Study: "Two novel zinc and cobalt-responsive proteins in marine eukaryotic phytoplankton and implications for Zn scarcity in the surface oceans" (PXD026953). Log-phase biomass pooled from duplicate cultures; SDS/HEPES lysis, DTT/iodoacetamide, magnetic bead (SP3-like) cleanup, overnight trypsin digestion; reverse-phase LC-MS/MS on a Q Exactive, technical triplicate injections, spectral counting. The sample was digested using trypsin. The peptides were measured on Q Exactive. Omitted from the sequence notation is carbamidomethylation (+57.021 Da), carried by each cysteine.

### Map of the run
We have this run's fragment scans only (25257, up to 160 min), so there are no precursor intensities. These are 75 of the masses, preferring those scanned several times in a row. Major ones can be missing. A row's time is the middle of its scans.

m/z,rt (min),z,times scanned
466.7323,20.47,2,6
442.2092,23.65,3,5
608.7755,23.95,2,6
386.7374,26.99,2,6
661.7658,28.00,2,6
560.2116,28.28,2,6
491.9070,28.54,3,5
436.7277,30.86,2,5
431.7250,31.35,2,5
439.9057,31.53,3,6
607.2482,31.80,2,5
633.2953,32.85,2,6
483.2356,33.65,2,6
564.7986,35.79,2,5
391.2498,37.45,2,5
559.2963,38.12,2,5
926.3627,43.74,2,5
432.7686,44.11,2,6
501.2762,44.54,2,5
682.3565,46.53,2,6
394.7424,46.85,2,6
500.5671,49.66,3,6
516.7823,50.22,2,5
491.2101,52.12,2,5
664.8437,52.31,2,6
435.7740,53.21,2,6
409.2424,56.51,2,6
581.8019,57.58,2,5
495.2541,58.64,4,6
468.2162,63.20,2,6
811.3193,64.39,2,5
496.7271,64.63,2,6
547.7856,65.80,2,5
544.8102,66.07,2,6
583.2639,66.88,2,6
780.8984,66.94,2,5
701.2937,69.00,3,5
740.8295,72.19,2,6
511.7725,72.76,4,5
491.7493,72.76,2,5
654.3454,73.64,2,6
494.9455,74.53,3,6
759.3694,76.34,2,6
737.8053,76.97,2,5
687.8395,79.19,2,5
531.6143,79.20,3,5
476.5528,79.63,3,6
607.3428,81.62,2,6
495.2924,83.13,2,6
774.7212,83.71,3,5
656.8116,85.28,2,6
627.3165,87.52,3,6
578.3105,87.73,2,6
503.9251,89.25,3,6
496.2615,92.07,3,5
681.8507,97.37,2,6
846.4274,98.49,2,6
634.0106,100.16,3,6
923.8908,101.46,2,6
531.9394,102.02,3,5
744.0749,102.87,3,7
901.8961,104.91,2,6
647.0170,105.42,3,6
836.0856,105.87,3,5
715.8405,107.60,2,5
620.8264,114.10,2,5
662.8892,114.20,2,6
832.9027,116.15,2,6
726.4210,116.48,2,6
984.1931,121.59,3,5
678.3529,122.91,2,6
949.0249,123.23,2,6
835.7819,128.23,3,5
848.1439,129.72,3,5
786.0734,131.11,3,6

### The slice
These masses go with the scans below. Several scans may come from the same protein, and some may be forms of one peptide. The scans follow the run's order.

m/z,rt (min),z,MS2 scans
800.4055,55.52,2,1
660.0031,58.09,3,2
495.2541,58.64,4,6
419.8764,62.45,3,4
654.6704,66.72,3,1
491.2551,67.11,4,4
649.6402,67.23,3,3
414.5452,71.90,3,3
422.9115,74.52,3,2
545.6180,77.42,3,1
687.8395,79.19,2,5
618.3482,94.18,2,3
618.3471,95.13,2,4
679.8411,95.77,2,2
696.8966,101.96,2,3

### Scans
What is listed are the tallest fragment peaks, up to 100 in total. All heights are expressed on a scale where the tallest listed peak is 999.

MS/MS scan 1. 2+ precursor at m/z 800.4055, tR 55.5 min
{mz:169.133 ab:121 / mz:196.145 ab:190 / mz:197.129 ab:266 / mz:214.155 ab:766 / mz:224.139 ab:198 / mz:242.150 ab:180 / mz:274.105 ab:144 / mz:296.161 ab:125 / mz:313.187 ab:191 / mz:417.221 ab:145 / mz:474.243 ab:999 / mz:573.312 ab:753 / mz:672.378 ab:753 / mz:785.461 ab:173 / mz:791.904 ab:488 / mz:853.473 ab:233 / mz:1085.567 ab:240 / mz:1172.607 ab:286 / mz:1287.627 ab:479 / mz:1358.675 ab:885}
Interpretation: QLADSGENIVVGGANR
Assignment confidence: 99%
Other possibilities: none
Protein: Uncharacterized protein (THAPSDRAFT_5099, B8C1Y9, Thalassiosira pseudonana)
Assigned peaks:
- y4, 417.221
- y5, 474.243
- y6, 573.312
- y7, 672.378
- y8, 785.461
- y11, 1085.567
- y12, 1172.607
- y13, 1287.627
- y14, 1358.675
- b2, 242.150
- b3, 313.187
- b2-H2O, 224.139
- b3-NH3, 296.161
- a2, 214.155
- precursor-NH3++, 791.904
- ADS internal, 274.105

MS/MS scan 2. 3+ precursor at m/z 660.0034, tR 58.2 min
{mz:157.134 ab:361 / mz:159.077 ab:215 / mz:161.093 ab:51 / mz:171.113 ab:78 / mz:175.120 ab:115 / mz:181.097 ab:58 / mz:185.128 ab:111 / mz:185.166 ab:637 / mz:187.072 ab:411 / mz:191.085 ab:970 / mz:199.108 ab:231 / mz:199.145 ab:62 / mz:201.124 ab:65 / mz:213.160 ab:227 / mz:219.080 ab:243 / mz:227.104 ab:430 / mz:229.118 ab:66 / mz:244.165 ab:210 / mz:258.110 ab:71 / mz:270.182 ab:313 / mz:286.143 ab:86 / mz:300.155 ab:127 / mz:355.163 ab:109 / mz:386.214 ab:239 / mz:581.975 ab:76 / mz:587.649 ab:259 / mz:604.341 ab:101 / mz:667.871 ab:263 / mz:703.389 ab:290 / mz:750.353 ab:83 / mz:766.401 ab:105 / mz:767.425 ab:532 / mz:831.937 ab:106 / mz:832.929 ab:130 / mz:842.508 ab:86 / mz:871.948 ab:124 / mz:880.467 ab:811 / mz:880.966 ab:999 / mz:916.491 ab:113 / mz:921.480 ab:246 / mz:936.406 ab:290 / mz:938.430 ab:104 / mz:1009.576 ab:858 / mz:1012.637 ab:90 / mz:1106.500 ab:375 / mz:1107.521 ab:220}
Interpretation: M(+15.99)APEQAEAIISAAHRPNR
Assignment confidence: 90%
Other possibilities: none
Protein: Uncharacterized protein (THAPSDRAFT_4820, B8C0D9, Thalassiosira pseudonana)
Assigned peaks:
- y1, 175.120
- y3, 386.214
- y12++, 667.871
- y13++, 703.389
- y14++, 767.425
- y15++, 831.937
- y16++, 880.467
- b2, 219.080
- y16-NH3++, 871.948
- a2, 191.085
- PEQ internal, 355.163
- y16++ M+1, 880.966

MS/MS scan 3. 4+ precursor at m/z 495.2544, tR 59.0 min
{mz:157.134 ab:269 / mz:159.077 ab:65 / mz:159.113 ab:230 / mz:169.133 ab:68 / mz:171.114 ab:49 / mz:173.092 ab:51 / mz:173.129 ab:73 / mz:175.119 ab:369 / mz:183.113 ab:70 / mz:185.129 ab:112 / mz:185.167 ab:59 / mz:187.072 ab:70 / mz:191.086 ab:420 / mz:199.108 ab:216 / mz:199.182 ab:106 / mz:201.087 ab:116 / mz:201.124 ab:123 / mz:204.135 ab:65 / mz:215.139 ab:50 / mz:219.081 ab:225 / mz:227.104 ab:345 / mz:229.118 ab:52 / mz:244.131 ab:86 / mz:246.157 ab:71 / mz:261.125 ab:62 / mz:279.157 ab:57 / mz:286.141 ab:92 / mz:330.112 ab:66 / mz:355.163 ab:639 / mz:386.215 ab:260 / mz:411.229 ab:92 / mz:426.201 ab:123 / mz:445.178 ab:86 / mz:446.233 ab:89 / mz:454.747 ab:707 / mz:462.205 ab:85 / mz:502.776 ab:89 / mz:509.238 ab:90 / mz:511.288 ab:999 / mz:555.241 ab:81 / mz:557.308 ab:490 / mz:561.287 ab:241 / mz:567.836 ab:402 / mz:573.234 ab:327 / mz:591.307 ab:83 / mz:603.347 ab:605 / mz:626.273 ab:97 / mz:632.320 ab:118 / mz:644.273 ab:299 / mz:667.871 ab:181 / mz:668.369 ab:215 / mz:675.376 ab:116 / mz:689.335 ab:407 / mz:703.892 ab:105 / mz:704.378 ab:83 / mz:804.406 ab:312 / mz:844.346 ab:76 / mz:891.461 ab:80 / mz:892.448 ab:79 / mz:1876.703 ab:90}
The same neutral mass as scan 2, in a different charge state. The peaks in common include scan 2's b2, y1, y3 and y12++.
Interpretation: M(+15.99)APEQAEAIISAAHRPNR
Assignment confidence: 99%
Other possibilities: none
Protein: Uncharacterized protein (THAPSDRAFT_4820, B8C0D9, Thalassiosira pseudonana)
Assigned peaks:
- y1, 175.119
- y3, 386.215
- y7++, 411.229
- y8++, 454.747
- y9++, 511.288
- y10++, 567.836
- y11++, 603.347
- y12++, 667.871
- b2, 219.081
- b4, 445.178
- b5, 573.234
- b6, 644.273
- b8, 844.346
- y8-NH3, 891.461
- y8-NH3++, 446.233
- y9-NH3++, 502.776
- b5-CH4SO, 509.238
- a2, 191.086
- AI-CO internal, 157.134
- SA internal, 159.077
- AE-CO internal, 173.092
- IS-CO internal, 173.129
- IS-H2O internal, 183.113
- AI internal, 185.129
- PE-CO internal, 199.108
- AE internal, 201.087
- IS internal, 201.124
- PE internal, 227.104
- PEQ internal, 355.163
- APEQ internal, 426.201
- PEQAE internal, 555.241
- y12++ M+1, 668.369

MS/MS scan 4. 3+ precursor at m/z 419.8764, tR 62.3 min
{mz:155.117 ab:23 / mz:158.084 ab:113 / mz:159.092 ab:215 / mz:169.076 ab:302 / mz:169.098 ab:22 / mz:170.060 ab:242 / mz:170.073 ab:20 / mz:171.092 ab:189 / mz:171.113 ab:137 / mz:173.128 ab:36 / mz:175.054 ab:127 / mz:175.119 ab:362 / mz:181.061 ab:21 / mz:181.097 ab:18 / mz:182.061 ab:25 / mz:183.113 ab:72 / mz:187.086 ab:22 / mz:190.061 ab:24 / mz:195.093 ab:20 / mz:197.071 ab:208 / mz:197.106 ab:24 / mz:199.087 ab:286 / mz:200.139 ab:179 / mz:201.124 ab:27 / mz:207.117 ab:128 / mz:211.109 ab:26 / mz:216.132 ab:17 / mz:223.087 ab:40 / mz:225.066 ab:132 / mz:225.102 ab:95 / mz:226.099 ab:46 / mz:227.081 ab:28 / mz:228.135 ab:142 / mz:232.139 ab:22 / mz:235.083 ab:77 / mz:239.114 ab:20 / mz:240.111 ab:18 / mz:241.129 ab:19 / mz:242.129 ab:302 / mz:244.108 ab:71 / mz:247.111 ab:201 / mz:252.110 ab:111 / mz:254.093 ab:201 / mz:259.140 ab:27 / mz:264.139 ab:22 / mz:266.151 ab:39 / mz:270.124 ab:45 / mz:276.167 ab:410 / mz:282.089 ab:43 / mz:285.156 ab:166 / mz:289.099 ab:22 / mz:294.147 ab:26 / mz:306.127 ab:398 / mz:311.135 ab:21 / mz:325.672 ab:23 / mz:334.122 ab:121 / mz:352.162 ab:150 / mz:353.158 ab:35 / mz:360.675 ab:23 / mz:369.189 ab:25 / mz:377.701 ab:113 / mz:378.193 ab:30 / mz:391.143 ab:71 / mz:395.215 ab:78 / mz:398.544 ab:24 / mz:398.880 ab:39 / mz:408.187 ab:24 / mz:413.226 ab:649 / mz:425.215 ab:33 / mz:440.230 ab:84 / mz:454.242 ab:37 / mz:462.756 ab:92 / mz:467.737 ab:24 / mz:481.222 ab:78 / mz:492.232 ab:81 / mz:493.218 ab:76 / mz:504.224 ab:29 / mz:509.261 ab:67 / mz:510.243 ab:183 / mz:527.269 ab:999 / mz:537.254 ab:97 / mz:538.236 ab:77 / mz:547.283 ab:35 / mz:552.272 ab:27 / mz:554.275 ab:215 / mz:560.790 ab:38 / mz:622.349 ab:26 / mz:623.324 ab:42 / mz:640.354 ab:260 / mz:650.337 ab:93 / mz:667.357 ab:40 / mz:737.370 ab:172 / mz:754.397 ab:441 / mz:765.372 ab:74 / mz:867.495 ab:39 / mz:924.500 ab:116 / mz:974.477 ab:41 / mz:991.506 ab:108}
Interpretation: M(+15.99)WGLNINHTR
Assignment confidence: 99%
Other possibilities: none
Protein: Uncharacterized protein (THAPSDRAFT_4820, B8C0D9, Thalassiosira pseudonana)
Assigned peaks:
- y1, 175.119
- y2, 276.167
- y3, 413.226
- y3++, 207.117
- y4, 527.269
- y4++, 264.139
- y5, 640.354
- y6, 754.397
- y6++, 377.701
- y8, 924.500
- y8++, 462.756
- b2, 334.122
- b3, 391.143
- b4, 504.224
- y2-NH3, 259.140
- y3-H2O, 395.215
- y4-H2O, 509.261
- y4-NH3, 510.243
- y5-H2O, 622.349
- y5-NH3, 623.324
- y6-NH3, 737.370
- y6-NH3++, 369.189
- y8-NH3++, 454.242
- y9-NH3++, 547.283
- b2-CH4SO, 270.124
- b4-CH4SO, 440.230
- b5-CH4SO, 554.275
- b6-CH4SO, 667.357
- a2, 306.127
- precursor-CH4SO+++, 398.544
- GL internal, 171.113
- LN-CO internal, 200.139
- LN internal, 228.135
- HT internal, 239.114
- WG internal, 244.108
- NH internal, 252.110
- GLN internal, 285.156
- NHT internal, 353.158
- imm W, 159.092

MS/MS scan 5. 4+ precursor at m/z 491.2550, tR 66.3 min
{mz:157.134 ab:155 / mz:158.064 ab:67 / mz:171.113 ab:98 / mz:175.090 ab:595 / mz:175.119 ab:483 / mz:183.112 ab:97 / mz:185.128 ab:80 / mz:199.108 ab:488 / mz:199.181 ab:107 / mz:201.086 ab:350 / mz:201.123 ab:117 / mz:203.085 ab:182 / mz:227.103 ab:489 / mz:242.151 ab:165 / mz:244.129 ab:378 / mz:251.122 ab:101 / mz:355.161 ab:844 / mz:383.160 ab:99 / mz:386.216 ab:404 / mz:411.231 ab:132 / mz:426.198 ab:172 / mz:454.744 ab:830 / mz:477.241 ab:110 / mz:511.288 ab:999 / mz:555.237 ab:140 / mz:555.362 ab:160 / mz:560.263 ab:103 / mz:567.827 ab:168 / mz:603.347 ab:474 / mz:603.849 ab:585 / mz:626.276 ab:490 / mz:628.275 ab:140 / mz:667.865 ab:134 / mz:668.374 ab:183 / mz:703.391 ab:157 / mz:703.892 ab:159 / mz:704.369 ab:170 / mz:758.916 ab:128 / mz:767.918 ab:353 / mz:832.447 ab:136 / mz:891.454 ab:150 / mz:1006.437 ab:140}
Relative to scan 2, the neutral mass is about 16.00 Da lighter. Recurring here: that scan's y1, y3, y12++ and y13++. Shifted by that mass: that scan's b2 to 203.085.
Interpretation: MAPEQAEAIISAAHRPNR
Assignment confidence: 99%
Other possibilities: none
Protein: Uncharacterized protein (THAPSDRAFT_4820, B8C0D9, Thalassiosira pseudonana)
Assigned peaks:
- y1, 175.119
- y3, 386.216
- y7++, 411.231
- y8++, 454.744
- y9++, 511.288
- y10++, 567.827
- y11++, 603.347
- y12++, 667.865
- y13++, 703.391
- b2, 203.085
- b6, 628.275
- y8-NH3, 891.454
- a2, 175.090
- AI-CO internal, 157.134
- IS-H2O internal, 183.112
- AI internal, 185.128
- PE-CO internal, 199.108
- AE internal, 201.086
- IS internal, 201.123
- PE internal, 227.103
- PEQ internal, 355.161
- APEQ internal, 426.198
- PEQAEA internal, 626.276
- y11++ M+1, 603.849
- y13++ M+1, 703.892

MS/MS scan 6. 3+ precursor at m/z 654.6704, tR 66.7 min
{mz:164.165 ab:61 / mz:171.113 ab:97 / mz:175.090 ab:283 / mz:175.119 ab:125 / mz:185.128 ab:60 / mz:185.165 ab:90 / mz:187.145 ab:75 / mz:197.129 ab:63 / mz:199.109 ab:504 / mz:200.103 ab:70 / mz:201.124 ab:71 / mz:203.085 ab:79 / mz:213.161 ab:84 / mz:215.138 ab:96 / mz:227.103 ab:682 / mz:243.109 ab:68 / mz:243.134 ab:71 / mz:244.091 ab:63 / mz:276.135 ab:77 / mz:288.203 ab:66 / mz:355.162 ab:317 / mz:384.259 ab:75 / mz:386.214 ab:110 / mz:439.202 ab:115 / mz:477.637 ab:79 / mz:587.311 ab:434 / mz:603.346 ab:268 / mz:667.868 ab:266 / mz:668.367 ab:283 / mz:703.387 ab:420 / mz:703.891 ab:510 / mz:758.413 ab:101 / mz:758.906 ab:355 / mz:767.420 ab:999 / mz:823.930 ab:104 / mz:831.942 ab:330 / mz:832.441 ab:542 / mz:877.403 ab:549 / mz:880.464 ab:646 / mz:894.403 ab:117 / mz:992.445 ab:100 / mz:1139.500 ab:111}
The same neutral mass as scan 5, in a different charge state and at about the same time. The peaks in common include that scan's b2, y1, y3, y11++, y12++ and y13++.
Interpretation: MAPEQAEAIISAAHRPNR
Assignment confidence: 90%
Other possibilities: none
Protein: Uncharacterized protein (THAPSDRAFT_4820, B8C0D9, Thalassiosira pseudonana)
Assigned peaks:
- y1, 175.119
- y3, 386.214
- y11++, 603.346
- y12++, 667.868
- y13++, 703.387
- y14++, 767.420
- y15++, 831.942
- y16++, 880.464
- y16+++, 587.311
- b2, 203.085
- y14-H2O++, 758.413
- y14-NH3++, 758.906
- a2, 175.090
- AI internal, 185.128
- PE-CO internal, 199.109
- QA internal, 200.103
- IS internal, 201.124
- PE internal, 227.103
- PEQ internal, 355.162
- y12++ M+1, 668.367
- y13++ M+1, 703.891
- y15++ M+1, 832.441

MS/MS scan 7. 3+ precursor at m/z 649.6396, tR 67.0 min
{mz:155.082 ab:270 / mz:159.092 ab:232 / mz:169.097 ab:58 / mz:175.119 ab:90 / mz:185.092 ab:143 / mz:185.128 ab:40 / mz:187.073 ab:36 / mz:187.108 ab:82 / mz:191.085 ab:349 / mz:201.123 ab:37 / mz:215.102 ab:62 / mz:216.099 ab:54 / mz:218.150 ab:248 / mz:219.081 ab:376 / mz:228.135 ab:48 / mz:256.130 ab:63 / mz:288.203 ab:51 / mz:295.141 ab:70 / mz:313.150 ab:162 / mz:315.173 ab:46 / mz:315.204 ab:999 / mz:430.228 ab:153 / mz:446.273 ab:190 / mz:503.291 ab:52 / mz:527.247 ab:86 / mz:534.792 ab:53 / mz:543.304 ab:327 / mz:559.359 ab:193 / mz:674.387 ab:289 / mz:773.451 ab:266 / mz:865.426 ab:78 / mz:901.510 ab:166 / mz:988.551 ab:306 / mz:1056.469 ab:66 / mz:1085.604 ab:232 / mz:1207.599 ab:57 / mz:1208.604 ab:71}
Interpretation: M(+15.99)ATAWYGHDNQIIDPAK
Assignment confidence: 90%
Other possibilities: none
Protein: Uncharacterized protein (THAPSDRAFT_4820, B8C0D9, Thalassiosira pseudonana)
Assigned peaks:
- y2, 218.150
- y3, 315.204
- y4, 430.228
- y5, 543.304
- y11, 1207.599
- b2, 219.081
- y2-NH3, 201.123
- b2-CH4SO, 155.082
- b3-CH4SO, 256.130
- a2, 191.085
- PA internal, 169.097
- imm W, 159.092
- y11 M+1, 1208.604

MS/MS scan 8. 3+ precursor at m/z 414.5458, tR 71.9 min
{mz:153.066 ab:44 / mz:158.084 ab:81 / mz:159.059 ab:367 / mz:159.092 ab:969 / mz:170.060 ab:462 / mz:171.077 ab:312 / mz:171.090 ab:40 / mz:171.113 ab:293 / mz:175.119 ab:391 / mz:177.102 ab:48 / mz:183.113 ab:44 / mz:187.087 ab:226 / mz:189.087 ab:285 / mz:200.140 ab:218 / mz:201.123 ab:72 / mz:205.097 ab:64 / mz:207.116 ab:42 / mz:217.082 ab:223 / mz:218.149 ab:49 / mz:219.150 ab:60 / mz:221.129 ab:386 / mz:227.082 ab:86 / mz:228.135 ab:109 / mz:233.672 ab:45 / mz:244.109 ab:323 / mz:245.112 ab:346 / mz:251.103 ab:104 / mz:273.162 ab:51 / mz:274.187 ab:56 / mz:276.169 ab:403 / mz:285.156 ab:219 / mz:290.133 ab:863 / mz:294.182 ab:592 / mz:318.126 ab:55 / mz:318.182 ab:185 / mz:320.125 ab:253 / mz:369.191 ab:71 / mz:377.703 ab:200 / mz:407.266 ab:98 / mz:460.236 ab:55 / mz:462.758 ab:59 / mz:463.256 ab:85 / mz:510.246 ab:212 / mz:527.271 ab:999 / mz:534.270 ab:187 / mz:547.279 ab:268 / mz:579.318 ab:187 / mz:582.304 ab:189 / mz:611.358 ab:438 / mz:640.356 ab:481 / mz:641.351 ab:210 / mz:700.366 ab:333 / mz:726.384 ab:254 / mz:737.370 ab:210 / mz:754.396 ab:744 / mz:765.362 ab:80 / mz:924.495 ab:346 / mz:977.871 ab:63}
Against scan 4, this peptide measures about 15.99 Da lighter. Recurring here: that scan's y2, y3++, y4, y5, y6, y6++, y8 and y8++. Shifted by that mass: that scan's b2 to 318.126.
Interpretation: MWGLNINHTR
Assignment confidence: 99%
Other possibilities: none
Protein: Uncharacterized protein (THAPSDRAFT_4820, B8C0D9, Thalassiosira pseudonana)
Assigned peaks:
- y1, 175.119
- y2, 276.169
- y3++, 207.116
- y4, 527.271
- y5, 640.356
- y6, 754.396
- y6++, 377.703
- y8, 924.495
- y8++, 462.758
- b2, 318.126
- y4-NH3, 510.246
- y6-NH3, 737.370
- y6-NH3++, 369.191
- y9-NH3++, 547.279
- a2, 290.133
- GL internal, 171.113
- LN-CO internal, 200.140
- LN internal, 228.135
- WG internal, 244.109
- GLN internal, 285.156
- imm W, 159.092

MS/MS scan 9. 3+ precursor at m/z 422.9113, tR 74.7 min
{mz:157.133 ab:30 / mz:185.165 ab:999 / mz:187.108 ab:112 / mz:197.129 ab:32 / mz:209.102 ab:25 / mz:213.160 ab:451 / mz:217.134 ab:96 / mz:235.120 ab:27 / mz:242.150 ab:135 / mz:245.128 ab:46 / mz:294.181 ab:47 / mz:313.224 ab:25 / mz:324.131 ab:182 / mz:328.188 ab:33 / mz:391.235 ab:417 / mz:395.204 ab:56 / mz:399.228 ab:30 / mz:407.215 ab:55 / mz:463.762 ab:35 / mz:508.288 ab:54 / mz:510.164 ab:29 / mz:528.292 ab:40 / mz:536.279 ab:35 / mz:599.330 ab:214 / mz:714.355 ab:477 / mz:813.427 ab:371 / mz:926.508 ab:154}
Interpretation: GAIVLVDAHPFK
Assignment confidence: 99%
Other possibilities: none
Protein: 40S ribosomal protein S8 (RS8, B8CB96, Thalassiosira pseudonana)
Assigned peaks:
- y2, 294.181
- y3, 391.235
- y4, 528.292
- y5, 599.330
- y6, 714.355
- y7, 813.427
- y7++, 407.215
- y8, 926.508
- y8++, 463.762
- b3, 242.150
- IV-CO internal, 185.165
- AH internal, 209.102
- IV internal, 213.160
- PF-CO internal, 217.134
- HP internal, 235.120
- PF internal, 245.128
- DAH internal, 324.131
- LVD internal, 328.188

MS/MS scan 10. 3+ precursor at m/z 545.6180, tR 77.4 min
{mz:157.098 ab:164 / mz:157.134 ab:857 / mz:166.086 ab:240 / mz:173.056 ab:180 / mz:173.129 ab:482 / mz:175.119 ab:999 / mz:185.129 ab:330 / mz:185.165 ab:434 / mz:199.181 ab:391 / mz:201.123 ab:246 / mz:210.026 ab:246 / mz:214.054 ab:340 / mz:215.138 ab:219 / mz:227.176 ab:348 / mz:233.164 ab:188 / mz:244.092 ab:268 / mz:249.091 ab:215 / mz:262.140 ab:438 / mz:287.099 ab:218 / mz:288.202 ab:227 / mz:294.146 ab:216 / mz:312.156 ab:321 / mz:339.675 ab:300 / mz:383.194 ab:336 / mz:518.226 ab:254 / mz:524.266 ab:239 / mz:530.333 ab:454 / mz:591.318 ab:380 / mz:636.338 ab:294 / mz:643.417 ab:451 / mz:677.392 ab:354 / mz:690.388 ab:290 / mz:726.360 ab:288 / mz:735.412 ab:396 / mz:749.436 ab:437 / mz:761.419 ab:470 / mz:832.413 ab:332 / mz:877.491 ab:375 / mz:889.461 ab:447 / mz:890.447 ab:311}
Interpretation: no reliable match

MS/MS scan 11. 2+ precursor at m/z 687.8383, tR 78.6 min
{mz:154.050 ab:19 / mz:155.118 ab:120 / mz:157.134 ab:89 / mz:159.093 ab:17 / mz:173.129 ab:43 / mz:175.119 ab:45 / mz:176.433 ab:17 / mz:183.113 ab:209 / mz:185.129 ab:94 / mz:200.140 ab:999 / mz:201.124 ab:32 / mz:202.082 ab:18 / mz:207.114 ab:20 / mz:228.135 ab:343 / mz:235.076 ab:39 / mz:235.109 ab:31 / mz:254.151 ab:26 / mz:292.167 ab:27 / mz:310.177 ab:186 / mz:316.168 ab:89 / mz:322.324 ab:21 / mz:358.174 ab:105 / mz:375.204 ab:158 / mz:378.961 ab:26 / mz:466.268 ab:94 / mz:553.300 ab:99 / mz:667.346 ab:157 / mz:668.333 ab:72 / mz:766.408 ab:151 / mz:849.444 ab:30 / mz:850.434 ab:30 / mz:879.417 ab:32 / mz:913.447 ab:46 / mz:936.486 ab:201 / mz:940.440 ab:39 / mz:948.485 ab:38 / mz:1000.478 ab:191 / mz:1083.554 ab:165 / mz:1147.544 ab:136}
Interpretation: NLFSM(+15.99)VNSGVYK
Assignment confidence: 99%
Other possibilities: none
Protein: Uncharacterized protein (THAPSDRAFT_4820, B8C0D9, Thalassiosira pseudonana)
Assigned peaks:
- y2, 310.177
- y4, 466.268
- y5, 553.300
- y6, 667.346
- y7, 766.408
- y8, 913.447
- y9, 1000.478
- y10, 1147.544
- b2, 228.135
- b3, 375.204
- y2-H2O, 292.167
- y8-CH4SO, 849.444
- y9-CH4SO, 936.486
- y10-CH4SO, 1083.554
- b3-NH3, 358.174
- a2, 200.140
- NS internal, 202.082
- FS-CO internal, 207.114
- SM(+15.99) internal, 235.076
- FS internal, 235.109

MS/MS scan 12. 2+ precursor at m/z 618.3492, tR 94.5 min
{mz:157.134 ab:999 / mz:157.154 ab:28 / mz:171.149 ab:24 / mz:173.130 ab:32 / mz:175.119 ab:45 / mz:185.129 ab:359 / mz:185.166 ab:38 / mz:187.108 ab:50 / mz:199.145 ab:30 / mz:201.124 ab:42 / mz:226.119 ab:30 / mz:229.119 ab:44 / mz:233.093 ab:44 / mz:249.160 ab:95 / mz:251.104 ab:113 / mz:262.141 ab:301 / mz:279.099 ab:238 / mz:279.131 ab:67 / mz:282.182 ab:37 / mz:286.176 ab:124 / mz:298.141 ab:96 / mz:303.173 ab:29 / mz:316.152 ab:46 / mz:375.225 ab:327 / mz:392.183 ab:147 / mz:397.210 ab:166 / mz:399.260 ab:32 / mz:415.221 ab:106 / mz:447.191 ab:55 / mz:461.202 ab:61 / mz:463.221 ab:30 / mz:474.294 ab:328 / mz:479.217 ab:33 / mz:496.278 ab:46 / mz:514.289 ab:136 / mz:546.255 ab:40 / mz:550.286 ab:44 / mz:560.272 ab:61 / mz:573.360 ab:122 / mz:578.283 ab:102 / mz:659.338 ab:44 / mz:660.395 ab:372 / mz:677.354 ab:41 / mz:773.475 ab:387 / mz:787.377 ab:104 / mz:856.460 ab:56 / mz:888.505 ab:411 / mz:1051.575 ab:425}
Interpretation: ALYDLSVVIDK
Assignment confidence: 99%
Other possibilities: none
Protein: Uncharacterized protein (THAPSDRAFT_4820, B8C0D9, Thalassiosira pseudonana)
Assigned peaks:
- y2, 262.141
- y3, 375.225
- y4, 474.294
- y5, 573.360
- y6, 660.395
- y7, 773.475
- y8, 888.505
- y9, 1051.575
- b2, 185.129
- b4, 463.221
- a2, 157.134
- VV-CO internal, 171.149
- LS-CO internal, 173.130
- SV internal, 187.108
- VV internal, 199.145
- LS internal, 201.124
- DL internal, 229.119
- YD-CO internal, 251.104
- YD internal, 279.099
- SVV internal, 286.176
- DLS-H2O internal, 298.141
- DLS internal, 316.152
- LYD internal, 392.183
- LSVV internal, 399.260
- DLSV internal, 415.221
- YDLS internal, 479.217

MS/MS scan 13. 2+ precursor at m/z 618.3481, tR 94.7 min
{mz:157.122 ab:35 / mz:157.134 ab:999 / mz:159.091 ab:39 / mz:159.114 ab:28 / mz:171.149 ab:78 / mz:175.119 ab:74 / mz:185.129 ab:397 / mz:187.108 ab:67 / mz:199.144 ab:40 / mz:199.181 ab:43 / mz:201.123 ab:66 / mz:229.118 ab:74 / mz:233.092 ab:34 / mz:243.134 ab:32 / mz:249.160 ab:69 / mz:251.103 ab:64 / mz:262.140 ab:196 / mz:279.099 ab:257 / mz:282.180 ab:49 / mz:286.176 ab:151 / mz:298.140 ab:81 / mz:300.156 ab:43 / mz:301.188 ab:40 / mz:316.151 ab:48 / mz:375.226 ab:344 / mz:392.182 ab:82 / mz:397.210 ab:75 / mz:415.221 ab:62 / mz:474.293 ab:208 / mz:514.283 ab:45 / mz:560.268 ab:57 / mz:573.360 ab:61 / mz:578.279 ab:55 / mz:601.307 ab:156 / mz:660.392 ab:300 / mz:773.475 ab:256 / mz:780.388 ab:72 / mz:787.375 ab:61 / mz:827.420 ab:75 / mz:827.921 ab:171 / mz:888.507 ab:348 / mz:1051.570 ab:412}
The same precursor as scan 12 and at about the same time. Recurring here: scan 12's y2, y3, y4, y5, y6, y7, y8 and y9.
Interpretation: ALYDLSVVIDK
Assignment confidence: 99%
Other possibilities: none
Protein: Uncharacterized protein (THAPSDRAFT_4820, B8C0D9, Thalassiosira pseudonana)
Assigned peaks:
- y2, 262.140
- y3, 375.226
- y4, 474.293
- y5, 573.360
- y6, 660.392
- y7, 773.475
- y8, 888.507
- y9, 1051.570
- b2, 185.129
- a2, 157.134
- SV-CO internal, 159.114
- VV-CO internal, 171.149
- SV internal, 187.108
- VV internal, 199.144
- LS internal, 201.123
- DL internal, 229.118
- YD-CO internal, 251.103
- YD internal, 279.099
- SVV internal, 286.176
- DLS-H2O internal, 298.140
- DLS internal, 316.151
- LYD internal, 392.182
- DLSV internal, 415.221

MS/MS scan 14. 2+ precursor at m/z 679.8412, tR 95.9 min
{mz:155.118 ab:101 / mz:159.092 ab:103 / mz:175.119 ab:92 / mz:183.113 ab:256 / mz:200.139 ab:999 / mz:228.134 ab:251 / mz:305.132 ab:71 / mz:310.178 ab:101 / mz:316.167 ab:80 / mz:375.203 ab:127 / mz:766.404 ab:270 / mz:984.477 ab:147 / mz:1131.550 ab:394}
Compared with scan 11, the neutral mass is about 15.99 Da lighter. Shared peaks include that scan's b2, b3, y2 and y7. Shifted by that mass: that scan's y9 to 984.477, y10 to 1131.550.
Interpretation: NLFSMVNSGVYK
Assignment confidence: 90%
Other possibilities: none
Protein: Uncharacterized protein (THAPSDRAFT_4820, B8C0D9, Thalassiosira pseudonana)
Assigned peaks:
- y2, 310.178
- y7, 766.404
- y9, 984.477
- y10, 1131.550
- b2, 228.134
- b3, 375.203
- a2, 200.139

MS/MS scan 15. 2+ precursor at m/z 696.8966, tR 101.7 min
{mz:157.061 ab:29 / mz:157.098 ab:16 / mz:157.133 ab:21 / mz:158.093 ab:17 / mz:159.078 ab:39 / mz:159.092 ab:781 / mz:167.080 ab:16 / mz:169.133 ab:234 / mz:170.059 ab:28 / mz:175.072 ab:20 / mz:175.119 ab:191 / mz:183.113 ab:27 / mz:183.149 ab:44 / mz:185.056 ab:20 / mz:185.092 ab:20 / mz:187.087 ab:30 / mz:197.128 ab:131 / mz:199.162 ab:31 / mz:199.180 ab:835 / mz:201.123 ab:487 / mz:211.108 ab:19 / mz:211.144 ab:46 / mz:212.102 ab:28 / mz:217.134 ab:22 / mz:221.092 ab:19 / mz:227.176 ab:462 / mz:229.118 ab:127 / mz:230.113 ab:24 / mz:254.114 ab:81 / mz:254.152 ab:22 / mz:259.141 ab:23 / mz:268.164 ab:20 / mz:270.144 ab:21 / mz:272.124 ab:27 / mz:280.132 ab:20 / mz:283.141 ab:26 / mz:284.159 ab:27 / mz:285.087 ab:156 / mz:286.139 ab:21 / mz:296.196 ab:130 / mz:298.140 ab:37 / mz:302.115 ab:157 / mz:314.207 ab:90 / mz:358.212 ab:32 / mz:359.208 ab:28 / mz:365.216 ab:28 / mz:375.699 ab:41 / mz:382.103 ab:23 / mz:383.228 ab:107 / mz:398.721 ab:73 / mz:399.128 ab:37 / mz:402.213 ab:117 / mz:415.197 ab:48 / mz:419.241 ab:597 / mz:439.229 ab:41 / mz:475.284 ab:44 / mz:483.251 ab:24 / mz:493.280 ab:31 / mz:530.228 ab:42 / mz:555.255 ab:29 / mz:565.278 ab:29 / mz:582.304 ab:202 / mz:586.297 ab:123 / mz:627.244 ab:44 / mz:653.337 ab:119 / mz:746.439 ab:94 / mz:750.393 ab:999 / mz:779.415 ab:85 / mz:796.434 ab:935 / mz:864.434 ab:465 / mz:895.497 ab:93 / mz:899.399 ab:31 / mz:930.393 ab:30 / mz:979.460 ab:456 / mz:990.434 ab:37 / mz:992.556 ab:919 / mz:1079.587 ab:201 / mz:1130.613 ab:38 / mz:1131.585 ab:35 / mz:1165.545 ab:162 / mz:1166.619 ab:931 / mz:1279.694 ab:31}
Interpretation: LLSSPVPLFYTR
Assignment confidence: 99%
Other possibilities: none
Protein: Uncharacterized protein (THAPSDRAFT_4820, B8C0D9, Thalassiosira pseudonana)
Assigned peaks:
- y1, 175.119
- y3, 439.229
- y4, 586.297
- y6, 796.434
- y6++, 398.721
- y7, 895.497
- y8, 992.556
- y9, 1079.587
- y10, 1166.619
- y11, 1279.694
- b2, 227.176
- b3, 314.207
- y1-NH3, 158.093
- y2-NH3, 259.141
- y6-NH3, 779.415
- b3-H2O, 296.196
- b4-H2O, 383.228
- a2, 199.180
- SS-H2O internal, 157.061
- SP-CO internal, 157.098
- SP-H2O internal, 167.080
- PV-CO internal, 169.133
- SS internal, 175.072
- LS-H2O internal, 183.113
- PL-CO internal, 183.149
- SP internal, 185.092
- PV internal, 197.128
- LS internal, 201.123
- PL internal, 211.144
- SSP-H2O internal, 254.114
- SSP internal, 272.124
- SPV internal, 284.159
- PLF internal, 358.212

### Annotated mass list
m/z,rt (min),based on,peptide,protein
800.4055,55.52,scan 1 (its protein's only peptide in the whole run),QLADSGENIVVGGANR,Uncharacterized protein (B8C1Y9) (rests on one peptide)
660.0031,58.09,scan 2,M(+15.99)APEQAEAIISAAHRPNR,Uncharacterized protein (B8C0D9)
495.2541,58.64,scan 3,M(+15.99)APEQAEAIISAAHRPNR,Uncharacterized protein (B8C0D9)
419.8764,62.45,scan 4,M(+15.99)WGLNINHTR,Uncharacterized protein (B8C0D9)
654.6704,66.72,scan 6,MAPEQAEAIISAAHRPNR,Uncharacterized protein (B8C0D9)
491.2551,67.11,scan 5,MAPEQAEAIISAAHRPNR,Uncharacterized protein (B8C0D9)
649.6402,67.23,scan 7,M(+15.99)ATAWYGHDNQIIDPAK,Uncharacterized protein (B8C0D9)
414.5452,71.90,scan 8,MWGLNINHTR,Uncharacterized protein (B8C0D9)
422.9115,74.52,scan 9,GAIVLVDAHPFK,RS8
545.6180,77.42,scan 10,unknown,-
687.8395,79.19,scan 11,NLFSM(+15.99)VNSGVYK,Uncharacterized protein (B8C0D9)
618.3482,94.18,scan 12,ALYDLSVVIDK,Uncharacterized protein (B8C0D9)
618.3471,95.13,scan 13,ALYDLSVVIDK,Uncharacterized protein (B8C0D9)
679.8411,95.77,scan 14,NLFSMVNSGVYK,Uncharacterized protein (B8C0D9)
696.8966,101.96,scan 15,LLSSPVPLFYTR,Uncharacterized protein (B8C0D9)

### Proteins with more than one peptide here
- Scans 2, 3, 4, 5, 6, 7, 8, 11, 12, 13, 14 and 15: 6 peptides of Uncharacterized protein (THAPSDRAFT_4820, B8C0D9, Thalassiosira pseudonana). These scans cover residues 90-101, 180-189, 194-210, 251-279 and 307-318 of its 408 residues.